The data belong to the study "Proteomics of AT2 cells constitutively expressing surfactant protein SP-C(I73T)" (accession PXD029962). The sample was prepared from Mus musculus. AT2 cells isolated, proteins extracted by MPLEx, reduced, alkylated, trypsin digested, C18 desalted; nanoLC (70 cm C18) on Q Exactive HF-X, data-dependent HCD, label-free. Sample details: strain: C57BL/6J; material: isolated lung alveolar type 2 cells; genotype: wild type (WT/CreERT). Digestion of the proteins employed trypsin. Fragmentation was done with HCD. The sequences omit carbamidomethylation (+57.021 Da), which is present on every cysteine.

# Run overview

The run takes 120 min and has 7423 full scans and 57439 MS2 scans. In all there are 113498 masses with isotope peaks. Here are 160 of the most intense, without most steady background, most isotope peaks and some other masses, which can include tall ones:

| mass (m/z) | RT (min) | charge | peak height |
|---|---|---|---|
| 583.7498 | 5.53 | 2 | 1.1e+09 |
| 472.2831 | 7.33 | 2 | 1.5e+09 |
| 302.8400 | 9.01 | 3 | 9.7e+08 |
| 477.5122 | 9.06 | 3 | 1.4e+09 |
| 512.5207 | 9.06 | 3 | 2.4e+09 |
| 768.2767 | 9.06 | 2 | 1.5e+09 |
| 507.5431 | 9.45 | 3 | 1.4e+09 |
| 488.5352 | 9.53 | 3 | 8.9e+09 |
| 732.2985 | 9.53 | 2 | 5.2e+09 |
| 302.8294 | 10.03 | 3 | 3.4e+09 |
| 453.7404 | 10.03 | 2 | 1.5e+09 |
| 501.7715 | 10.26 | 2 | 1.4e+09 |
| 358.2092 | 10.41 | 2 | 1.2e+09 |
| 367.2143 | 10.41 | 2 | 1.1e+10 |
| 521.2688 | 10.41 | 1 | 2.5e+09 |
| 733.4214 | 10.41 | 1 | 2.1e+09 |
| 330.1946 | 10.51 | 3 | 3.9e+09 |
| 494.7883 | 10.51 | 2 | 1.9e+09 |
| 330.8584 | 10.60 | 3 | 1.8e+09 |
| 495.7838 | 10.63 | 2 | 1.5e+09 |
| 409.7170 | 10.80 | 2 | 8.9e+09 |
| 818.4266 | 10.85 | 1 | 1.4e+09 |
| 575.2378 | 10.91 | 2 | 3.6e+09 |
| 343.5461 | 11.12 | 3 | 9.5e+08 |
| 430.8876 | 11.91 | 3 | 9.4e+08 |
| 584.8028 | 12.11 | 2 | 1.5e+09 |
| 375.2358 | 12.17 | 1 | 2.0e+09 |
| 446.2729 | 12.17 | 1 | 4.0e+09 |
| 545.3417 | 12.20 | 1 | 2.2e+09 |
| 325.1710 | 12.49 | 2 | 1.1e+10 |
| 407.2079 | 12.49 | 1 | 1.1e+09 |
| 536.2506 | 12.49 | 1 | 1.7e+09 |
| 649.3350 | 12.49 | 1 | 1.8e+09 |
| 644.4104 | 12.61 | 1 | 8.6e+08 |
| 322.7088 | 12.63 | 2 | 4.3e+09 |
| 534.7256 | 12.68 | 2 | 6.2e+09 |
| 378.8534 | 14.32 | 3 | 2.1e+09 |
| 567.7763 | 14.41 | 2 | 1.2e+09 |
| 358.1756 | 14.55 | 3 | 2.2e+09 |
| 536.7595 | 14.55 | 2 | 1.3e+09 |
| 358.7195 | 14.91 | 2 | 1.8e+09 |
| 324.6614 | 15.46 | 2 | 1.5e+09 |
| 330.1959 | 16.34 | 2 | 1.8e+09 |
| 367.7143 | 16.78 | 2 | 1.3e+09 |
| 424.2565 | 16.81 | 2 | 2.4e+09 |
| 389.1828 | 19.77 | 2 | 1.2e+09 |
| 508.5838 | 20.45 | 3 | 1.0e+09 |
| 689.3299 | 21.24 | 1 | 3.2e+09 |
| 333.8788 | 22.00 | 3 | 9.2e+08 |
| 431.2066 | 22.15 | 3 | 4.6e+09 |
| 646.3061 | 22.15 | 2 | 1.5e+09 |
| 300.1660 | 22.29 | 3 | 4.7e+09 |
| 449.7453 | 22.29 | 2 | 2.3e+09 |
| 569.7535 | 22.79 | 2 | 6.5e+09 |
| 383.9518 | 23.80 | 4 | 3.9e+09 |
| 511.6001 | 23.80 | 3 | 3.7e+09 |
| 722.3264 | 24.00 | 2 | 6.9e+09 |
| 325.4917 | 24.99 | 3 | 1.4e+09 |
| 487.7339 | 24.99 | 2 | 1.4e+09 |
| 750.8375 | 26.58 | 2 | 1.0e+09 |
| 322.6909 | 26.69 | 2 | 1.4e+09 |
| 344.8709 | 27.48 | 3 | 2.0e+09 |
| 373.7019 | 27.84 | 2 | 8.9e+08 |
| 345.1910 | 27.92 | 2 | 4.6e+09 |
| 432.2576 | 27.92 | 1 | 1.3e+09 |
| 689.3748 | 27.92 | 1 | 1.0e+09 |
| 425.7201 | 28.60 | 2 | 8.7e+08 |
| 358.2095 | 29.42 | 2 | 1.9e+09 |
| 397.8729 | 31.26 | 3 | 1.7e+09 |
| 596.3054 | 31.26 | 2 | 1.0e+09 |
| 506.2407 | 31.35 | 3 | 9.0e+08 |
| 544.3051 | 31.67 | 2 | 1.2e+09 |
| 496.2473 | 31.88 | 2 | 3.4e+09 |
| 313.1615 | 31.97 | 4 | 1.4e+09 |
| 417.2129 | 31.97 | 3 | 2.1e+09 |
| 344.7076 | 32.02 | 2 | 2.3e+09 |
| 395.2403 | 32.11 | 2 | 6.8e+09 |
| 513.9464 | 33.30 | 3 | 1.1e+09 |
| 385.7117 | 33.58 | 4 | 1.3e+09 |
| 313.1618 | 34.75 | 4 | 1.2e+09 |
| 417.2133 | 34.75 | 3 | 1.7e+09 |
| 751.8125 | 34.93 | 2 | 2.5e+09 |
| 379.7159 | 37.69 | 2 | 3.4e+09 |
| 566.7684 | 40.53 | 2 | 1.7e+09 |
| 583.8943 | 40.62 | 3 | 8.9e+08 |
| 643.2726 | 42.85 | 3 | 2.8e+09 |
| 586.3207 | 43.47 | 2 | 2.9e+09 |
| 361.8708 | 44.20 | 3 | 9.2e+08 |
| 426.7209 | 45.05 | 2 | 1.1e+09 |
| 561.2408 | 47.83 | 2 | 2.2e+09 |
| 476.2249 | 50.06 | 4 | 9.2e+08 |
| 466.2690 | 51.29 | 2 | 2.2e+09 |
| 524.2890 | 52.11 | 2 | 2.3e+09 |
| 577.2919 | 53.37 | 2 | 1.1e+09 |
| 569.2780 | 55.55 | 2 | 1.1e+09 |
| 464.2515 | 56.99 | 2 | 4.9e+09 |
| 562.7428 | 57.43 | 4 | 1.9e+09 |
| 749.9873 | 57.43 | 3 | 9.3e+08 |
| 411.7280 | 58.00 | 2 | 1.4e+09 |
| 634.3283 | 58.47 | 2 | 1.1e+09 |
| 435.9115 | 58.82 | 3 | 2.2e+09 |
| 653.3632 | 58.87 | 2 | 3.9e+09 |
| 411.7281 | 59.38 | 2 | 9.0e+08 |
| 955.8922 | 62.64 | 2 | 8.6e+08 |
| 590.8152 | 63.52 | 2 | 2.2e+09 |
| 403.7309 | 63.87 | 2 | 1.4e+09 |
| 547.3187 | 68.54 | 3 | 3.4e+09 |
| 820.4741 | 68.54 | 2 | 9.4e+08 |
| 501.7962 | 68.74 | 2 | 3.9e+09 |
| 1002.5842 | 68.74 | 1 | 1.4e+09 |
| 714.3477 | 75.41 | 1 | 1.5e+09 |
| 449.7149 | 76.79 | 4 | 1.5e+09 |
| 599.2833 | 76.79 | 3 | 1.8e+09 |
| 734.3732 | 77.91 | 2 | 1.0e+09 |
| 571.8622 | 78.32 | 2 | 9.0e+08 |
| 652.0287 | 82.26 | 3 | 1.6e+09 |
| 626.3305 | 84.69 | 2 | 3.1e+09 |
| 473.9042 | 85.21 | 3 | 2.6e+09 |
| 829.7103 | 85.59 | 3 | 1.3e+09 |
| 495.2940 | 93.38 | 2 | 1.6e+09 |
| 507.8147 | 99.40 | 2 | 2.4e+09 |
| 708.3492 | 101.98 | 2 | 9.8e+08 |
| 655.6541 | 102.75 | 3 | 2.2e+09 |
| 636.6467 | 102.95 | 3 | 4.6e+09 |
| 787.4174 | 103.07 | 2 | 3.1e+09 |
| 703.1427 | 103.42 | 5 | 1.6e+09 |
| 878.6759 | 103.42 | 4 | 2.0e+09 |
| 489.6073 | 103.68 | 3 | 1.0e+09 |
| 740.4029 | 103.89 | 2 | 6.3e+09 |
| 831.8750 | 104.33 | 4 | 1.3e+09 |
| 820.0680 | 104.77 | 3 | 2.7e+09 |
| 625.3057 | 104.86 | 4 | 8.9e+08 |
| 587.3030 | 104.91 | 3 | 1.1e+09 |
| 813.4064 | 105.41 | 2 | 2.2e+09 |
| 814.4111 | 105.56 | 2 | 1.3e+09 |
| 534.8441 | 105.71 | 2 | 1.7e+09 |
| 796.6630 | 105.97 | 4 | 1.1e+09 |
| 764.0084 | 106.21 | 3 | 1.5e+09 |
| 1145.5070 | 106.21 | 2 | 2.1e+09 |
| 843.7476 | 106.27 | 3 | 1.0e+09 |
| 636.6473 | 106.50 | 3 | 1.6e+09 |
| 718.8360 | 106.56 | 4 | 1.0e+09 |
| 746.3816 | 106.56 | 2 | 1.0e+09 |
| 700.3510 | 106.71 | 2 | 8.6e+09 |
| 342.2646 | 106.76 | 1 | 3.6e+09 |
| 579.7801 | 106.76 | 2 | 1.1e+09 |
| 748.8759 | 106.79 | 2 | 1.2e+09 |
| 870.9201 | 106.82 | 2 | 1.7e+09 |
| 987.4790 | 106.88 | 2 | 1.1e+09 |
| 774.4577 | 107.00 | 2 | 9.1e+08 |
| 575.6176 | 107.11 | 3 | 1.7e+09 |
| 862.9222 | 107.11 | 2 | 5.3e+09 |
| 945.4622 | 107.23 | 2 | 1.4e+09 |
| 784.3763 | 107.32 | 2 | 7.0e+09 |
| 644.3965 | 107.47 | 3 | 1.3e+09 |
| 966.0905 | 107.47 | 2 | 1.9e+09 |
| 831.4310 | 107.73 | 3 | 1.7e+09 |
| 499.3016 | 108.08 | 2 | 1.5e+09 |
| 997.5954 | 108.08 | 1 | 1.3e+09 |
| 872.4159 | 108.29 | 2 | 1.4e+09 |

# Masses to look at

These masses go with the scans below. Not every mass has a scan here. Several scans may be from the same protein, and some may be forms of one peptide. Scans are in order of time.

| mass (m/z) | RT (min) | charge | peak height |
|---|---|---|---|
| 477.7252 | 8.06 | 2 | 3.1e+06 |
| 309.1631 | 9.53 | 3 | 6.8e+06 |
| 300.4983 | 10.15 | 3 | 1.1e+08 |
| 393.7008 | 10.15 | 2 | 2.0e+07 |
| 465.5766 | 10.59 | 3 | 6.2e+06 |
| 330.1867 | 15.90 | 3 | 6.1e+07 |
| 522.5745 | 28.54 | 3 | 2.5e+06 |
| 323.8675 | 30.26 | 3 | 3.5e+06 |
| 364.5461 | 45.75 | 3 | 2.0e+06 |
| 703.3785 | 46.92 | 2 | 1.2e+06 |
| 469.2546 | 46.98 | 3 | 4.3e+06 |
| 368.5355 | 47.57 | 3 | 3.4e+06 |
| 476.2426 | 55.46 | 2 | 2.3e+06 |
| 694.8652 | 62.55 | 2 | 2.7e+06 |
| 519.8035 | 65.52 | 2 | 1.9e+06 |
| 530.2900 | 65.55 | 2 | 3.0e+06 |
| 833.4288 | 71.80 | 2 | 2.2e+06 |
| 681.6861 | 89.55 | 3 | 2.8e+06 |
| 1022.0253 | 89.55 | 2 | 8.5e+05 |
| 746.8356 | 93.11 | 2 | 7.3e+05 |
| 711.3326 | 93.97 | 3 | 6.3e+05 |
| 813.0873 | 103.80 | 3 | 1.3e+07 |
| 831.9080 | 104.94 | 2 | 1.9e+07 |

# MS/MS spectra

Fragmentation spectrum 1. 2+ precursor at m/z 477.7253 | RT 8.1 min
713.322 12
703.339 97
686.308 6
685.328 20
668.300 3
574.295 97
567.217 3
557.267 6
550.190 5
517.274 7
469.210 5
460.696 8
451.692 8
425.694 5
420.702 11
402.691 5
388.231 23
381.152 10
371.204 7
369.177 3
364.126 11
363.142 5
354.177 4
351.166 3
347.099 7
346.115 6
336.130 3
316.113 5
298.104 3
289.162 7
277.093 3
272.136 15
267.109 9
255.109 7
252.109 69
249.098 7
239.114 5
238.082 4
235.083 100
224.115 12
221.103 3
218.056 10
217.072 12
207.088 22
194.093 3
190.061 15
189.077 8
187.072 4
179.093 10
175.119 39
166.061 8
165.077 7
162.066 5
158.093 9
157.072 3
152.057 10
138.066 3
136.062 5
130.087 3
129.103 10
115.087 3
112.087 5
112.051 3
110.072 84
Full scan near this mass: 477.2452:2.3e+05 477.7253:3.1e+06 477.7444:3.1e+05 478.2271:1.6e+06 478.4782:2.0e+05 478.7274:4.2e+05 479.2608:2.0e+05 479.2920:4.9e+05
Assignment: NHEGEVNR (99%)
From: Histone-binding protein RBBP4 (Rbbp4, Q60972) (or a close relative)
Fragment assignments:
175.119: y1
289.162: y2
388.231: y3
517.274: y4
574.295: y5
703.339: y6
420.702: y7^2
252.109: b2
381.152: b3
567.217: b5
158.093: y1-NH3
272.136: y2-NH3
371.204: y3-NH3
557.267: y5-NH3
685.328: y6-H2O
686.308: y6-NH3
235.083: b2-NH3
363.142: b3-H2O
364.126: b3-NH3
550.190: b5-NH3
224.115: a2
469.210: parent-NH3^2
187.072: internal-EG
239.114: internal-HE-CO
249.098: internal-HE-H2O
267.109: internal-HE
298.104: internal-EGE-H2O
316.113: internal-EGE
110.072: imm(H)
112.087: imm(R-NH3)

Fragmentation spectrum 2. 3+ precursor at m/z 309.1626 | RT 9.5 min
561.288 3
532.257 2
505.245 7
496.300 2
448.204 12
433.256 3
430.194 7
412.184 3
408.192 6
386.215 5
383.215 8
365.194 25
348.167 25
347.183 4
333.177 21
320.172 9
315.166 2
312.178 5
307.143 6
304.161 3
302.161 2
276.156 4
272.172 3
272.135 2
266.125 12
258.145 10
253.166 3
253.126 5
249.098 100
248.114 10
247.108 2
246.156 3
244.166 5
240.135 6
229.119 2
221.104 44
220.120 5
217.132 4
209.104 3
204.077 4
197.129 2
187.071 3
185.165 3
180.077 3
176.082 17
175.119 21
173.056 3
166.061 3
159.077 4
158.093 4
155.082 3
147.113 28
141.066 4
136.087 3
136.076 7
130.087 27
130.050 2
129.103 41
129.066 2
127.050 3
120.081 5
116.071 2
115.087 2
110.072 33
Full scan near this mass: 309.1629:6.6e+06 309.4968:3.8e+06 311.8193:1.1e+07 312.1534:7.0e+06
Assignment: QHVIDGEK (99%)
From: Proliferation-associated protein 2G4 (Pa2g4, P50580)
Fragment assignments:
147.113: y1
276.156: y2
333.177: y3
448.204: y4
561.288: y5
266.125: b2
365.194: b3
129.103: y1-H2O
130.087: y1-NH3
258.145: y2-H2O
315.166: y3-H2O
430.194: y4-H2O
248.114: b2-H2O
249.098: b2-NH3
347.183: b3-H2O
348.167: b3-NH3
159.077: internal-GE-CO
173.056: internal-DG
187.071: internal-GE
229.119: internal-ID
110.072: imm(H)

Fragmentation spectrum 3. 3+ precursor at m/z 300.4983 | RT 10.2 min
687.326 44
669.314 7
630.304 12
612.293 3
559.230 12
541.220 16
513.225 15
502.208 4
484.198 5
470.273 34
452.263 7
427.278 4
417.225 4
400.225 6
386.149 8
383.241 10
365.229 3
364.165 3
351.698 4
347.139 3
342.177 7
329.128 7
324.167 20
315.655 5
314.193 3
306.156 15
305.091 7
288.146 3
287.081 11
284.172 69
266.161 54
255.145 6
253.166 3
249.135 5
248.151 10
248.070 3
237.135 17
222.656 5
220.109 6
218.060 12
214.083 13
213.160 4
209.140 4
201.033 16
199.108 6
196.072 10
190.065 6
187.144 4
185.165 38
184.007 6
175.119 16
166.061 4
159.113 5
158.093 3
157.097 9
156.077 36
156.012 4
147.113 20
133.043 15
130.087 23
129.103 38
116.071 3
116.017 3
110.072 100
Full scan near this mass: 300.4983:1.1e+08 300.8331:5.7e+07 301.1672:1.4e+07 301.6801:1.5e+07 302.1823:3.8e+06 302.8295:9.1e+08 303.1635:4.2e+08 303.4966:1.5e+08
Assignment: IVGCSVHK (99%)
From: Heterogeneous nuclear ribonucleoproteins C1/C2 (Hnrnpc, Q9Z204) (or a close relative)
Fragment assignments:
147.113: y1
284.172: y2
383.241: y3
470.273: y4
630.304: y5
315.655: y5^2
687.326: y6
213.160: b2
129.103: y1-H2O
130.087: y1-NH3
266.161: y2-H2O
365.229: y3-H2O
452.263: y4-H2O
612.293: y5-H2O
669.314: y6-H2O
185.165: a2
157.097: internal-VG
190.065: internal-GC-CO
209.140: internal-VH-CO
218.060: internal-GC
237.135: internal-VH
248.070: internal-CS
287.081: internal-GCS-H2O
305.091: internal-GCS
306.156: internal-SVH-H2O
324.167: internal-SVH
329.128: internal-CSV-H2O
347.139: internal-CSV
484.198: internal-CSVH
110.072: imm(H)
133.043: imm(C(cam))

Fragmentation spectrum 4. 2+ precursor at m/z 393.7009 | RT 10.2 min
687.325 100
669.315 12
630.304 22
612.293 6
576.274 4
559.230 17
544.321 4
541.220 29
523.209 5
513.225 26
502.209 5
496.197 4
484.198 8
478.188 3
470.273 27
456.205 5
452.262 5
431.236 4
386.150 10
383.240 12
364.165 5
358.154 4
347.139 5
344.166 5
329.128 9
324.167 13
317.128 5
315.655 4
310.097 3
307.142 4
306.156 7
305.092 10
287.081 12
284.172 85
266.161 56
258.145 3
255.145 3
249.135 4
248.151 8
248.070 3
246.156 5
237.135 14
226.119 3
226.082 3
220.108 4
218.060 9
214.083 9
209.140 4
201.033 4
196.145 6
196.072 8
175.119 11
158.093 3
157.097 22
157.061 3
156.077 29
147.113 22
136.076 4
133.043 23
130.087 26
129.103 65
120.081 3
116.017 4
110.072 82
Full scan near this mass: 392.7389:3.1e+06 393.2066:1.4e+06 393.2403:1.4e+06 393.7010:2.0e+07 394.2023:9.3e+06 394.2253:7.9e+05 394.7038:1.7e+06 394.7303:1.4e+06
Compared with scan 3, the neutral mass is about 113.09 Da lighter. The two peak together, so the shorter may have broken off the longer in the ion source. Recurring here: that scan's y1, y2, y3, y4, y5, y5^2 and y6.
Assignment: VGCSVHK (99%)
From: Heterogeneous nuclear ribonucleoproteins C1/C2 (Hnrnpc, Q9Z204) (or a close relative)
Fragment assignments:
147.113: y1
284.172: y2
383.240: y3
470.273: y4
630.304: y5
315.655: y5^2
687.325: y6
344.166: y6^2
157.097: b2
317.128: b3
130.087: y1-NH3
266.161: y2-H2O
452.262: y4-H2O
612.293: y5-H2O
307.142: y5-NH3^2
669.315: y6-H2O
386.150: b4-H2O
129.103: a2
209.140: internal-VH-CO
218.060: internal-GC
237.135: internal-VH
248.070: internal-CS
287.081: internal-GCS-H2O
305.092: internal-GCS
306.156: internal-SVH-H2O
324.167: internal-SVH
329.128: internal-CSV-H2O
347.139: internal-CSV
484.198: internal-CSVH
110.072: imm(H)
133.043: imm(C(cam))

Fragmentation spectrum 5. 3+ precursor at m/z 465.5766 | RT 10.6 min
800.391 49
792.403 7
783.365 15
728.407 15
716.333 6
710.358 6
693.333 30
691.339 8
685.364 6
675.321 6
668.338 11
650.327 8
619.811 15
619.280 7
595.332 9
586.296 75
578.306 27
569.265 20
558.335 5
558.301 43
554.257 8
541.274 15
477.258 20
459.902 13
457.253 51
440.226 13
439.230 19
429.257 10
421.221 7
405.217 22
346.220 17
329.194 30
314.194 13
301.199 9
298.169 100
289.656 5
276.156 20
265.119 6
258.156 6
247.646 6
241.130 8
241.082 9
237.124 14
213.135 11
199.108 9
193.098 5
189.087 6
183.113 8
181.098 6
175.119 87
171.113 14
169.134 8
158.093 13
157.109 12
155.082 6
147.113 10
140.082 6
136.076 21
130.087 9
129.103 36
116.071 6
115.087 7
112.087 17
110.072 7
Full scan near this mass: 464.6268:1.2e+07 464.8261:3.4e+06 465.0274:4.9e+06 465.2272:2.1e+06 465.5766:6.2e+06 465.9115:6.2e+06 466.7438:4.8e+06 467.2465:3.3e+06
Assignment: RTAQEVDTYRR (99%)
From: Probable ATP-dependent RNA helicase DDX5 (Ddx5, Q61656)
Fragment assignments:
175.119: y1
247.646: y3^2
595.332: y4
298.169: y4^2
710.358: y5
405.217: y6^2
619.811: y10^2
258.156: b2
329.194: b3
457.253: b4
586.296: b5
685.364: b6
800.391: b7
157.109: y1-H2O
158.093: y1-NH3
314.194: y2-NH3
477.258: y3-NH3
578.306: y4-NH3
289.656: y4-NH3^2
693.333: y5-NH3
792.403: y6-NH3
241.130: b2-NH3
440.226: b4-NH3
569.265: b5-NH3
668.338: b6-NH3
783.365: b7-NH3
301.199: a3
429.257: a4
558.301: a5
459.902: parent-NH3^3
237.124: internal-TY-CO
265.119: internal-TY
421.221: internal-TYR
112.087: imm(R-NH3)
136.076: imm(Y)

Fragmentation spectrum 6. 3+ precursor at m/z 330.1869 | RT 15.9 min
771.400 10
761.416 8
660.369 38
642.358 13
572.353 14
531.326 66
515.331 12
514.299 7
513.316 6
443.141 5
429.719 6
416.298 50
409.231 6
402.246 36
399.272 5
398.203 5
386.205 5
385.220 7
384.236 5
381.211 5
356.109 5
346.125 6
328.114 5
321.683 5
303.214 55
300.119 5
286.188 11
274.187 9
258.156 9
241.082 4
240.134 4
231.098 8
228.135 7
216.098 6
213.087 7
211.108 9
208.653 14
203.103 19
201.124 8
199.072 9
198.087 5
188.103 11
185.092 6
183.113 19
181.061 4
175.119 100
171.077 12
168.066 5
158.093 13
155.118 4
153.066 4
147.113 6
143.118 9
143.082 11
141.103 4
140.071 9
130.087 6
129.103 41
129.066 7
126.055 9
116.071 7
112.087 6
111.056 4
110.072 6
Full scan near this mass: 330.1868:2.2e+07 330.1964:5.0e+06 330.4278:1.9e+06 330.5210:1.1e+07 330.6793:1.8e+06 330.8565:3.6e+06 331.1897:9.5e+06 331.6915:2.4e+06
Assignment: LNTEDIKR (99%)
From: ATP-citrate synthase (Acly, Q91V92)
Fragment assignments:
175.119: y1
303.214: y2
416.298: y3
208.653: y3^2
531.326: y4
660.369: y5
761.416: y6
381.211: y6^2
228.135: b2
158.093: y1-NH3
286.188: y2-NH3
399.272: y3-NH3
513.316: y4-H2O
514.299: y4-NH3
642.358: y5-H2O
321.683: y5-H2O^2
429.719: y7-NH3^2
211.108: b2-NH3
188.103: internal-NT-CO
198.087: internal-NT-H2O
203.103: internal-TE-CO
213.087: internal-TE-H2O
216.098: internal-NT
231.098: internal-TE
328.114: internal-TED-H2O
346.125: internal-TED
112.087: imm(R-NH3)

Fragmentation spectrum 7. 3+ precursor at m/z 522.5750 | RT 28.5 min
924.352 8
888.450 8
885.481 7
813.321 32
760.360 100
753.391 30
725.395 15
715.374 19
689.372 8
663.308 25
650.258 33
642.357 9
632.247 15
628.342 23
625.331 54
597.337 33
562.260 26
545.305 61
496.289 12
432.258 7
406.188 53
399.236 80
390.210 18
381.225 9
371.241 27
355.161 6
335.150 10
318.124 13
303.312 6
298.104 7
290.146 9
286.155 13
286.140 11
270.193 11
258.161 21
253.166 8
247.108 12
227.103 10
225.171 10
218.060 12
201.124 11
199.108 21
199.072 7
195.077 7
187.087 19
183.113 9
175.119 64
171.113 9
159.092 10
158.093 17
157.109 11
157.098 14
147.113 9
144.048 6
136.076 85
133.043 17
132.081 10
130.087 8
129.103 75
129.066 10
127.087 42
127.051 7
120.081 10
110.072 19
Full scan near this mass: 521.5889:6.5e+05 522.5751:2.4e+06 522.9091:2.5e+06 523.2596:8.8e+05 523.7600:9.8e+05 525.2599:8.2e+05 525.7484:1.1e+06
Assignment: RLEPEQYEDACR (99%)
From: Phospholipid-transporting ATPase IH (Atp11a, P98197)
Fragment assignments:
175.119: y1
335.150: y2
406.188: y3
650.258: y5
813.321: y6
270.193: b2
399.236: b3
496.289: b4
625.331: b5
753.391: b6
157.109: y1-H2O
158.093: y1-NH3
318.124: y2-NH3
632.247: y5-H2O
924.352: y7-NH3
253.166: b2-NH3
127.087: b2-NH3^2
381.225: b3-H2O
371.241: a3
597.337: a5
725.395: a6
199.108: internal-EP-CO
227.103: internal-EP
355.161: internal-PEQ
133.043: imm(C(cam))
136.076: imm(Y)

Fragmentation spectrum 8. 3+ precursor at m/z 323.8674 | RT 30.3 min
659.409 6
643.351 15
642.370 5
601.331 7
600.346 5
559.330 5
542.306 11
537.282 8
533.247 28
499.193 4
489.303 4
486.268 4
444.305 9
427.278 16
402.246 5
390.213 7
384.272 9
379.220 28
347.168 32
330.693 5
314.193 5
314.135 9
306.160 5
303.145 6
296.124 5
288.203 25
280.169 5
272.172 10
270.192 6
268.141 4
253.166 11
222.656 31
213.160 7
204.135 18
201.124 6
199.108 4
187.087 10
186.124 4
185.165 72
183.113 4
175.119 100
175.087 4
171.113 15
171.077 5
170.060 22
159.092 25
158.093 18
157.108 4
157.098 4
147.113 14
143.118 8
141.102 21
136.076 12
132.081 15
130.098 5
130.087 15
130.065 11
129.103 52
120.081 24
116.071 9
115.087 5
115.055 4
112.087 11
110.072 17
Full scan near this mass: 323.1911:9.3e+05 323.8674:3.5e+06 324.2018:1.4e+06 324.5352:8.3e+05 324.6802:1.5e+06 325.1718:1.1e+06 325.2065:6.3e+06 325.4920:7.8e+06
Assignment: LVPTDLRR (99%)
From: Uridine diphosphate glucose pyrophosphatase NUDT14 (Nudt14, Q9D142)
Fragment assignments:
175.119: y1
444.305: y3
222.656: y3^2
559.330: y4
280.169: y4^2
330.693: y5^2
379.220: y6^2
213.160: b2
157.108: y1-H2O
158.093: y1-NH3
314.193: y2-NH3
427.278: y3-NH3
542.306: y4-NH3
642.370: y5-H2O
643.351: y5-NH3
185.165: a2
296.124: internal-PTD-H2O
314.135: internal-PTD
486.268: internal-TDLR
112.087: imm(R-NH3)

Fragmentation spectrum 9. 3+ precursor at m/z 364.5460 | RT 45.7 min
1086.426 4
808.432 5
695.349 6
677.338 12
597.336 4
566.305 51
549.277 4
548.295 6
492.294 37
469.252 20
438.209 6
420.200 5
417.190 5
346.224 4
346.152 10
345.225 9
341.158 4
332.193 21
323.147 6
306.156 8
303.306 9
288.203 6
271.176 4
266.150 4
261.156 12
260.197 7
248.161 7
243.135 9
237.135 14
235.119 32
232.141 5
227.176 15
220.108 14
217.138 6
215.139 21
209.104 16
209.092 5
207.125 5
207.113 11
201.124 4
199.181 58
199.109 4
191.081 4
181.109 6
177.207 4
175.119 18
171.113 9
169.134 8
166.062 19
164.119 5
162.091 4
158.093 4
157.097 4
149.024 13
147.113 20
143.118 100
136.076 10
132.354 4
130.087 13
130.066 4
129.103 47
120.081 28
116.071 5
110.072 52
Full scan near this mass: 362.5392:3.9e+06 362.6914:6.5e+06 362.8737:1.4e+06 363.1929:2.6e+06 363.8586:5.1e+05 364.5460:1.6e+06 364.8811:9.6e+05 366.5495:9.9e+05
Assignment: GLLLEPHANK (99%)
From: Phospholipid-transporting ATPase ABCA3 (Abca3, Q8R420)
Fragment assignments:
147.113: y1
261.156: y2
332.193: y3
469.252: y4
566.305: y5
695.349: y6
808.432: y7
171.113: b2
129.103: y1-H2O
130.087: y1-NH3
549.277: y5-NH3
677.338: y6-H2O
143.118: a2
306.156: internal-PHA
323.147: internal-HAN
420.200: internal-PHAN
110.072: imm(H)

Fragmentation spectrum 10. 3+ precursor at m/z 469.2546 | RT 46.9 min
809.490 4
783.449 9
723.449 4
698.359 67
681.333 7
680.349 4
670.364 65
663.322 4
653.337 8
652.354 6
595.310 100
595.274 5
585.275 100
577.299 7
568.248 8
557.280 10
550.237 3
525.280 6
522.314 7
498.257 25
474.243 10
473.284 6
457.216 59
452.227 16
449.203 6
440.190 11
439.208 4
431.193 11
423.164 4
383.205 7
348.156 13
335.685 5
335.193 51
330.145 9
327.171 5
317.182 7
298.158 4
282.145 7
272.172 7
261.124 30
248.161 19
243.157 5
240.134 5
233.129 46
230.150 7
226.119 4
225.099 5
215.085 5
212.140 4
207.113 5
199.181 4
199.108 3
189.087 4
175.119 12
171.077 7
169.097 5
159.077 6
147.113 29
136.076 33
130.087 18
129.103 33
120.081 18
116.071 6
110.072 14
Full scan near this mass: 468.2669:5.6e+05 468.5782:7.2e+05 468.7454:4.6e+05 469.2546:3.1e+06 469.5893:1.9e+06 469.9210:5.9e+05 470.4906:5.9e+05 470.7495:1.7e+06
Assignment: QRGDQLIPYSTK (99%)
From: Transmembrane protein 43 (Tmem43, Q9DBS1)
Fragment assignments:
147.113: y1
248.161: y2
335.193: y3
498.257: y4
595.310: y5
298.158: y5^2
457.216: b4
585.275: b5
698.359: b6
129.103: y1-H2O
130.087: y1-NH3
230.150: y2-H2O
116.071: y2-NH3^2
317.182: y3-H2O
577.299: y5-H2O
439.208: b4-H2O
440.190: b4-NH3
568.248: b5-NH3
680.349: b6-H2O
681.333: b6-NH3
557.280: a5
670.364: a6
171.077: internal-ST-H2O
189.087: internal-ST
233.129: internal-PY-CO
261.124: internal-PY
330.145: internal-PYS-H2O
348.156: internal-PYS
449.203: internal-PYST
136.076: imm(Y)

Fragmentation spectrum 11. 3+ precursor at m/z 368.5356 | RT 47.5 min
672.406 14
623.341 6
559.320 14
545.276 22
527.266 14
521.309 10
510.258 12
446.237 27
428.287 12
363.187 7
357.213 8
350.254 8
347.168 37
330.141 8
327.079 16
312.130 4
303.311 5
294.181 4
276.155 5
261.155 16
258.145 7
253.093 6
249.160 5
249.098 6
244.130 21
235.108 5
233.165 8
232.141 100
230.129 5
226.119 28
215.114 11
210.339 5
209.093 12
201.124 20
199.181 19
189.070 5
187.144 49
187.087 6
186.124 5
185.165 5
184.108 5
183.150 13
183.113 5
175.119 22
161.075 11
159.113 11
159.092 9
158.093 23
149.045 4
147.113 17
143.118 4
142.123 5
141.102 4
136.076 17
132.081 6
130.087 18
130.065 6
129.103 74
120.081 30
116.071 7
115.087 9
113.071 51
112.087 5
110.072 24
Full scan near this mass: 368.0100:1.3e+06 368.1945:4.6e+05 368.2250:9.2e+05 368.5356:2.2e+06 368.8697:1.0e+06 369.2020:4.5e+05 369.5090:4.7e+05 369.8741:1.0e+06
Assignment: GMDKLIVDGR (99%)
From: T-complex protein 1 subunit eta (Cct7, P80313)
Fragment assignments:
175.119: y1
232.141: y2
347.168: y3
446.237: y4
559.320: y5
672.406: y6
189.070: b2
545.276: b5
158.093: y1-NH3
215.114: y2-NH3
330.141: y3-NH3
527.266: b5-H2O
161.075: a2
357.213: internal-DKL
112.087: imm(R-NH3)

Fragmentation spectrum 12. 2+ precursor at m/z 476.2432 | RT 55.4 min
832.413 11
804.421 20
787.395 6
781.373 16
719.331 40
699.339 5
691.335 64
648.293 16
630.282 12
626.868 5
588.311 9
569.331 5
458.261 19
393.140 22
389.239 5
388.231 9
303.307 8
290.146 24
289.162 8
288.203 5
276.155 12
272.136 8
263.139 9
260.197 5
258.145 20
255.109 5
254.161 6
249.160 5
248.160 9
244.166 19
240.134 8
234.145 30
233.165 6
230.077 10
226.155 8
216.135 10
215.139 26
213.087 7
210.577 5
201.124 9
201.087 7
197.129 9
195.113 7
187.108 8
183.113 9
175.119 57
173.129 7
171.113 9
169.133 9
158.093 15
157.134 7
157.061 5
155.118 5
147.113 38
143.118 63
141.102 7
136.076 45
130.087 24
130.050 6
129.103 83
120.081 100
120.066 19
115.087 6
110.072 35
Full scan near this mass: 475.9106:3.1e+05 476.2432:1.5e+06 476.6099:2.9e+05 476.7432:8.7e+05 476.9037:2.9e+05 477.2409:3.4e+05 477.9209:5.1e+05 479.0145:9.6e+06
Assignment: GLNDYLEK (95%)
From: Dynein axonemal heavy chain 3 (Dnah3, Q8BW94)
Fragment assignments:
147.113: y1
276.155: y2
389.239: y3
781.373: y6
171.113: b2
129.103: y1-H2O
130.087: y1-NH3
258.145: y2-H2O
143.118: a2
393.140: internal-NDY
136.076: imm(Y)

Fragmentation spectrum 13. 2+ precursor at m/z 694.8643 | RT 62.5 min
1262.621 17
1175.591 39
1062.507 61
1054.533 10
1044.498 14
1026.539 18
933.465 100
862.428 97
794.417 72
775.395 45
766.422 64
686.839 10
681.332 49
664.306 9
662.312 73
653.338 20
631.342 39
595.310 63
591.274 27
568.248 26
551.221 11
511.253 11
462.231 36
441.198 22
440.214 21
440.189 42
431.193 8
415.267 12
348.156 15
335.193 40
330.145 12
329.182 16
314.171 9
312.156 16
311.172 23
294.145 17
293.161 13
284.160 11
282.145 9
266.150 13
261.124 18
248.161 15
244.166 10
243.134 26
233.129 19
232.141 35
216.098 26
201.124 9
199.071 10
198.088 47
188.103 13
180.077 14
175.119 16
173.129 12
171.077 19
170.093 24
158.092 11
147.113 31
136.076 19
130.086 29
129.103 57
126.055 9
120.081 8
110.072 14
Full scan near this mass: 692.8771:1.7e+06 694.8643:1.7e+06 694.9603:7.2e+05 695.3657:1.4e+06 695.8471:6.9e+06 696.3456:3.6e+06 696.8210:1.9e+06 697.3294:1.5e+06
Against scan 10, the neutral mass is about 17.03 Da lighter. The peaks in common include scan 10's y1, y2, y3 and y5. Moved by the same mass: scan 10's b4 to 440.189, b5 to 568.248, b6 to 681.332.
Assignment: [-17.0265]-QRGDQLIPYSTK (99%)
From: Transmembrane protein 43 (Tmem43, Q9DBS1)
Fragment assignments:
147.113: y1
248.161: y2
335.193: y3
595.310: y5
440.189: b4
568.248: b5
681.332: b6
794.417: b7
1054.533: b9
129.103: y1-H2O
130.086: y1-NH3
551.221: b5-NH3
664.306: b6-NH3
653.338: a6
766.422: a7
1026.539: a9
330.145: internal-PYS-H2O
348.156: internal-PYS
136.076: imm(Y)
Probably co-isolated: QSLEASLAETEGR (2+), giving y1 175.119, b2 216.098, y2 232.141, b3 329.182, y4 462.231, y5 591.274, y6 662.312, y7 775.395, y8 862.428, y9 933.465, y10 1062.507, y11 1175.591, y12 1262.621

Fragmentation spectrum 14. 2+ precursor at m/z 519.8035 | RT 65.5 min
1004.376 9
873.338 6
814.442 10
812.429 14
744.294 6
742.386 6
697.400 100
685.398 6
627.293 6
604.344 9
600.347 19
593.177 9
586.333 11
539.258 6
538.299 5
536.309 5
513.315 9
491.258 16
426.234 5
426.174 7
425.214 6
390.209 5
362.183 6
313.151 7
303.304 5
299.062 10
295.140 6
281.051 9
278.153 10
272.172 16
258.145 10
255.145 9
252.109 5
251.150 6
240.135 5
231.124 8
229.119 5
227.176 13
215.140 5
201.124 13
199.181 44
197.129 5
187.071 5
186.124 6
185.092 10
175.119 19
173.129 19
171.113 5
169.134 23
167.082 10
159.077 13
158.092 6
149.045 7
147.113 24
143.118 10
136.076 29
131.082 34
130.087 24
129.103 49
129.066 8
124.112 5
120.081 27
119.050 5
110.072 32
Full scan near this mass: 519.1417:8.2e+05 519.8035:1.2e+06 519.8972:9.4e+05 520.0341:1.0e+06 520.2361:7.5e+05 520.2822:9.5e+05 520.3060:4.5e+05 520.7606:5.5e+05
Assignment: LLDPSQIPR (99%)
From: Dolichyl pyrophosphate Glc1Man9GlcNAc2 alpha-1,3-glucosyltransferase (Alg8, Q6P8H8)
Fragment assignments:
175.119: y1
272.172: y2
513.315: y4
600.347: y5
697.400: y6
812.429: y7
227.176: b2
158.092: y1-NH3
255.145: y2-NH3
199.181: a2
295.140: internal-PSQ-H2O
313.151: internal-PSQ
426.234: internal-PSQI

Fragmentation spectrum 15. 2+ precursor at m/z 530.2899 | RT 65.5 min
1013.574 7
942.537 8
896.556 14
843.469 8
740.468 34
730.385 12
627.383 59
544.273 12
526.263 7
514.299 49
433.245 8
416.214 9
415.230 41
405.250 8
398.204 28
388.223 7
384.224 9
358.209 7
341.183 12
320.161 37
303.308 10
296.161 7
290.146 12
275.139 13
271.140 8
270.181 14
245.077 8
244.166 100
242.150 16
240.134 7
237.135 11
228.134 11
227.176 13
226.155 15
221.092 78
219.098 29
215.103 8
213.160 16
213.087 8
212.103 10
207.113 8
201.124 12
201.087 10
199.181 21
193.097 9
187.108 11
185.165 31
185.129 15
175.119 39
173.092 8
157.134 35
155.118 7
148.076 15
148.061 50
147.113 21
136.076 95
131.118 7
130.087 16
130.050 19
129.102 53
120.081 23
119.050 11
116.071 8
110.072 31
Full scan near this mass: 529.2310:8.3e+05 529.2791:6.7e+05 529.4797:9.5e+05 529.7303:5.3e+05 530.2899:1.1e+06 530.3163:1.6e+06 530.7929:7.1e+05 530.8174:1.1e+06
Assignment: LQSTNLALAE (90%)
From: BAG family molecular chaperone regulator 1 (Bag1, Q60739)
Fragment assignments:
148.061: y1
219.098: y2
242.150: b2
544.273: b5
130.050: y1-H2O
201.087: y2-H2O
526.263: b5-H2O

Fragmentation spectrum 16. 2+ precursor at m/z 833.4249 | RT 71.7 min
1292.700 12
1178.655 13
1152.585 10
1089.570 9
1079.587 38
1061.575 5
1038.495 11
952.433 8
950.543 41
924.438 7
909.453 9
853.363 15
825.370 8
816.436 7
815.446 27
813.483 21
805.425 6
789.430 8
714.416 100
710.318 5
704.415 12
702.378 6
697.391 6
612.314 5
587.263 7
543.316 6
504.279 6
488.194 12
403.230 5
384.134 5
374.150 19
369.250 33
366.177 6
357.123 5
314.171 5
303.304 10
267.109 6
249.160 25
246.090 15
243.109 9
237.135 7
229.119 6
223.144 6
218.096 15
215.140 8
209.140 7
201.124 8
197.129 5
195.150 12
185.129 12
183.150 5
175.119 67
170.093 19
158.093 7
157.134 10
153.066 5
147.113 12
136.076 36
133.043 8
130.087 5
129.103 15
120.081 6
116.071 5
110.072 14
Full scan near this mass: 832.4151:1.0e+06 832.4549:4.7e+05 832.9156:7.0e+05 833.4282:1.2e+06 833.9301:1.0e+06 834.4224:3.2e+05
Assignment: NMQNVEHVPLTLDR (99%)
From: Proteasome subunit beta type-1 (Psmb1, O09061)
Fragment assignments:
175.119: y1
403.230: y3
504.279: y4
714.416: y6
813.483: y7
950.543: y8
1079.587: y9
1178.655: y10
1292.700: y11
246.090: b2
374.150: b3
488.194: b4
587.263: b5
853.363: b7
952.433: b8
158.093: y1-NH3
697.391: y6-NH3
1061.575: y9-H2O
357.123: b3-NH3
218.096: a2
825.370: a7
924.438: a8
197.129: internal-VP
201.124: internal-VE-CO
209.140: internal-HV-CO
215.140: internal-LT
229.119: internal-VE
237.135: internal-HV
243.109: internal-QN
267.109: internal-EH
366.177: internal-VEH
110.072: imm(H)

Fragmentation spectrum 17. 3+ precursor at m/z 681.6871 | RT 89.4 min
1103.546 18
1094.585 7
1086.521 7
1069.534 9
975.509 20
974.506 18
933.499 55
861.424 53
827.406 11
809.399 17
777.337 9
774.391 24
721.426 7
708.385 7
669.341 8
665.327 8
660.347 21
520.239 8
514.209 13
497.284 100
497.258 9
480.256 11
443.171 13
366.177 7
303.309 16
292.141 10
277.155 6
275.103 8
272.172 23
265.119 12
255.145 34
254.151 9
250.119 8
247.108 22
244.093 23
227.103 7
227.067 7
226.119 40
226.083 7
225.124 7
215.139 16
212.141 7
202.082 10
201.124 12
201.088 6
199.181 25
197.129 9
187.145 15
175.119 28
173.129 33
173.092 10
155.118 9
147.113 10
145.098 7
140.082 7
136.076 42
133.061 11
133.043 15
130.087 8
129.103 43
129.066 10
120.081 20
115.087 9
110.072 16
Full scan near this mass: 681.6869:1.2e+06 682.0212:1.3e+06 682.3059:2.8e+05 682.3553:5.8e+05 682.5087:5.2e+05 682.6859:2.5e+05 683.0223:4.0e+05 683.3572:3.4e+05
Assignment: LLCGPQASIEISNYPQPR (99%)
From: Phospholipid-transporting ATPase ABCA3 (Abca3, Q8R420)
Fragment assignments:
175.119: y1
272.172: y2
497.284: y4
660.347: y5
774.391: y6
861.424: y7
974.506: y8
1103.546: y9
669.341: b6
827.406: b8
1069.534: b10
255.145: y2-NH3
480.256: y4-NH3
1086.521: y9-NH3
809.399: b8-H2O
199.181: a2
173.129: internal-SI-CO
201.124: internal-SI
202.082: internal-SN
226.119: internal-PQ
443.171: internal-CGPQ
133.043: imm(C(cam))
136.076: imm(Y)
975.509: y8 M+1

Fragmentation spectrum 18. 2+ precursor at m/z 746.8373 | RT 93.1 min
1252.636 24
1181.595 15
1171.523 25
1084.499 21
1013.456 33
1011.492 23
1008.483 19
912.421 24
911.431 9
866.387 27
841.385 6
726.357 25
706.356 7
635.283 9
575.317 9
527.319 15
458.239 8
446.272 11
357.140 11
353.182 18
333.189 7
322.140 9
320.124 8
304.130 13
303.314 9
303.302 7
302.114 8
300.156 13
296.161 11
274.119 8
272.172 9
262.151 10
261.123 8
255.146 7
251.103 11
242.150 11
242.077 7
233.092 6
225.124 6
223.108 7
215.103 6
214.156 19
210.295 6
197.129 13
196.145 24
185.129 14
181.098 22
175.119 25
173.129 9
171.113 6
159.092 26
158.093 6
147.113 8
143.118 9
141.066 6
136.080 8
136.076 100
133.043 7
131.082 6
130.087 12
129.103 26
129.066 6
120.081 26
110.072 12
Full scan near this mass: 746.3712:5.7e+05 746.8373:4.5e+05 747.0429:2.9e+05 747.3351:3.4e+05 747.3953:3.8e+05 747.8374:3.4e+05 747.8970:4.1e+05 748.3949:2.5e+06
Assignment: ASYSAFCMELASR (99%)
From: Platelet-activating factor acetylhydrolase 2, cytoplasmic (Pafah2, Q8VDG7)
Fragment assignments:
175.119: y1
262.151: y2
333.189: y3
446.272: y4
575.317: y5
706.356: y6
866.387: y7
1013.456: y8
1084.499: y9
1171.523: y10
322.140: b3
158.093: y1-NH3
141.066: b2-H2O
304.130: b3-H2O
131.082: a2
120.081: imm(F)
133.043: imm(C(cam))
136.076: imm(Y)

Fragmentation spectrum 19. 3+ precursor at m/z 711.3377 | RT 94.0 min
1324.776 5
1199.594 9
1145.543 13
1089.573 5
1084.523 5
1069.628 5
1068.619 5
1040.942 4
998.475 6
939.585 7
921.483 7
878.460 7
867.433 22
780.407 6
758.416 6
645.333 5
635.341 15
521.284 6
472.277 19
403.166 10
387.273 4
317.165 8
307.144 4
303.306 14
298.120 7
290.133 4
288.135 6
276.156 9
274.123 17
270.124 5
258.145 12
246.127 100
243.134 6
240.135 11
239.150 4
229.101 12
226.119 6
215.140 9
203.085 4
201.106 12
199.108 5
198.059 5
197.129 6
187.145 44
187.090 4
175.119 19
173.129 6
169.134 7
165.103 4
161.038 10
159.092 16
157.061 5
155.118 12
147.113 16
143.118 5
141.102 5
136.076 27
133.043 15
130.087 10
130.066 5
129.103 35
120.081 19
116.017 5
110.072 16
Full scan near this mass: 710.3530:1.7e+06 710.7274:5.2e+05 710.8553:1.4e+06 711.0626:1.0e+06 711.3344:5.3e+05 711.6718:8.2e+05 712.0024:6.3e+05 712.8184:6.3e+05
Assignment: CIEWMGGVGYTKDYPVEK (90%)
From: Short/branched chain specific acyl-CoA dehydrogenase, mitochondrial (Acadsb, Q9DBL1)
Fragment assignments:
147.113: y1
276.156: y2
472.277: y4
635.341: y5
878.460: y7
1199.594: y10
274.123: b2
403.166: b3
129.103: y1-H2O
130.087: y1-NH3
258.145: y2-H2O
133.043: a1
246.127: a2
136.076: imm(Y)
159.092: imm(W)

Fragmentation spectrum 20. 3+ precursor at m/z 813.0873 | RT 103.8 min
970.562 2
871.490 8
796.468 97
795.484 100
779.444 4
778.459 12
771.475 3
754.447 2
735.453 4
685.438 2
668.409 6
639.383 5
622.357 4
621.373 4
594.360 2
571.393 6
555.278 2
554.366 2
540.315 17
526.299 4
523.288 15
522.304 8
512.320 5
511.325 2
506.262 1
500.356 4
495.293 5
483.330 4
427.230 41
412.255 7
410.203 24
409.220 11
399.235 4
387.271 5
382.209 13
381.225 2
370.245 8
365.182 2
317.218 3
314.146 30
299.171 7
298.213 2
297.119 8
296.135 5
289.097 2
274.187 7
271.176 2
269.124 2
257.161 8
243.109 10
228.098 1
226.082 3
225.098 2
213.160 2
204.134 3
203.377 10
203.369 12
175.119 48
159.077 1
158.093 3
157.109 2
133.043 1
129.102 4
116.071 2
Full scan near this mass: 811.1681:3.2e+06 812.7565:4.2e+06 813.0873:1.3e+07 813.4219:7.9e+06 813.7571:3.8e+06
Assignment: ASSTCQLTFENVKVPETNILGK at M+1 (45%) / ASSTCQLTFEN[+0.9840]VKVPETNILGK (5%)
From: Short/branched chain specific acyl-CoA dehydrogenase, mitochondrial (Acadsb, Q9DBL1), if the peptide is right
Fragment assignments (first sequence):
204.134: y2
317.218: y3
871.490: y8
970.562: y9
159.077: b2
129.102: y1-H2O
228.098: b3-H2O
133.043: imm(C(cam))

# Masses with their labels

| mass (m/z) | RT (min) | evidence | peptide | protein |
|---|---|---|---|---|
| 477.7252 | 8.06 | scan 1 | NHEGEVNR | Rbbp4 (or a close relative) |
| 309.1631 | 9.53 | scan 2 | QHVIDGEK | Pa2g4 |
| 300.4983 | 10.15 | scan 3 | IVGCSVHK | Hnrnpc (or a close relative) |
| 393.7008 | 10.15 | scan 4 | VGCSVHK | Hnrnpc (or a close relative) |
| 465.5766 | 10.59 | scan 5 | RTAQEVDTYRR | Ddx5 |
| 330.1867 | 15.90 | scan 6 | LNTEDIKR | Acly |
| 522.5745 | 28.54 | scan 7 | RLEPEQYEDACR | Atp11a |
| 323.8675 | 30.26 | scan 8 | LVPTDLRR | Nudt14 |
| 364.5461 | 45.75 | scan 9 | GLLLEPHANK | Abca3 |
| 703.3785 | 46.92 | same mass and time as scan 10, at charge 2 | QRGDQLIPYSTK | Tmem43 |
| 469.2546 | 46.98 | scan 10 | QRGDQLIPYSTK | Tmem43 |
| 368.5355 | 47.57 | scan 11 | GMDKLIVDGR | Cct7 |
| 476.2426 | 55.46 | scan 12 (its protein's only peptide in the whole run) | GLNDYLEK | Dnah3 (rests on one peptide) |
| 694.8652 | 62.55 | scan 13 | [-17.0265]-QRGDQLIPYSTK | Tmem43 |
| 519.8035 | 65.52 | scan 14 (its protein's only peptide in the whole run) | LLDPSQIPR | Alg8 (rests on one peptide) |
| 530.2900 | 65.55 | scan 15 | LQSTNLALAE | Bag1 |
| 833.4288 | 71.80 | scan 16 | NMQNVEHVPLTLDR | Psmb1 |
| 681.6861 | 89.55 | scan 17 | LLCGPQASIEISNYPQPR | Abca3 |
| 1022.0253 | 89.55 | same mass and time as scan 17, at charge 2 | LLCGPQASIEISNYPQPR | Abca3 |
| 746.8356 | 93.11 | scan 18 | ASYSAFCMELASR | Pafah2 |
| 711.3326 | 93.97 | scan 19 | CIEWMGGVGYTKDYPVEK | Acadsb |
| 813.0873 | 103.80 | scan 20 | ASSTCQLTFENVKVPETNILGK at M+1 (only a guess) | Acadsb, if the peptide is right |
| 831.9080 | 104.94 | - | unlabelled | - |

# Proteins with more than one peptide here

- Scans 3 and 4: 2 peptides of Heterogeneous nuclear ribonucleoproteins C1/C2 (Hnrnpc, Q9Z204). These scans cover residues 43-50 of its 313 residues. Each could also come from a close relative.
- Scans 9 and 17: 2 peptides of Phospholipid-transporting ATPase ABCA3 (Abca3, Q8R420). These scans cover residues 1064-1081 and 1501-1510 of its 1704 residues.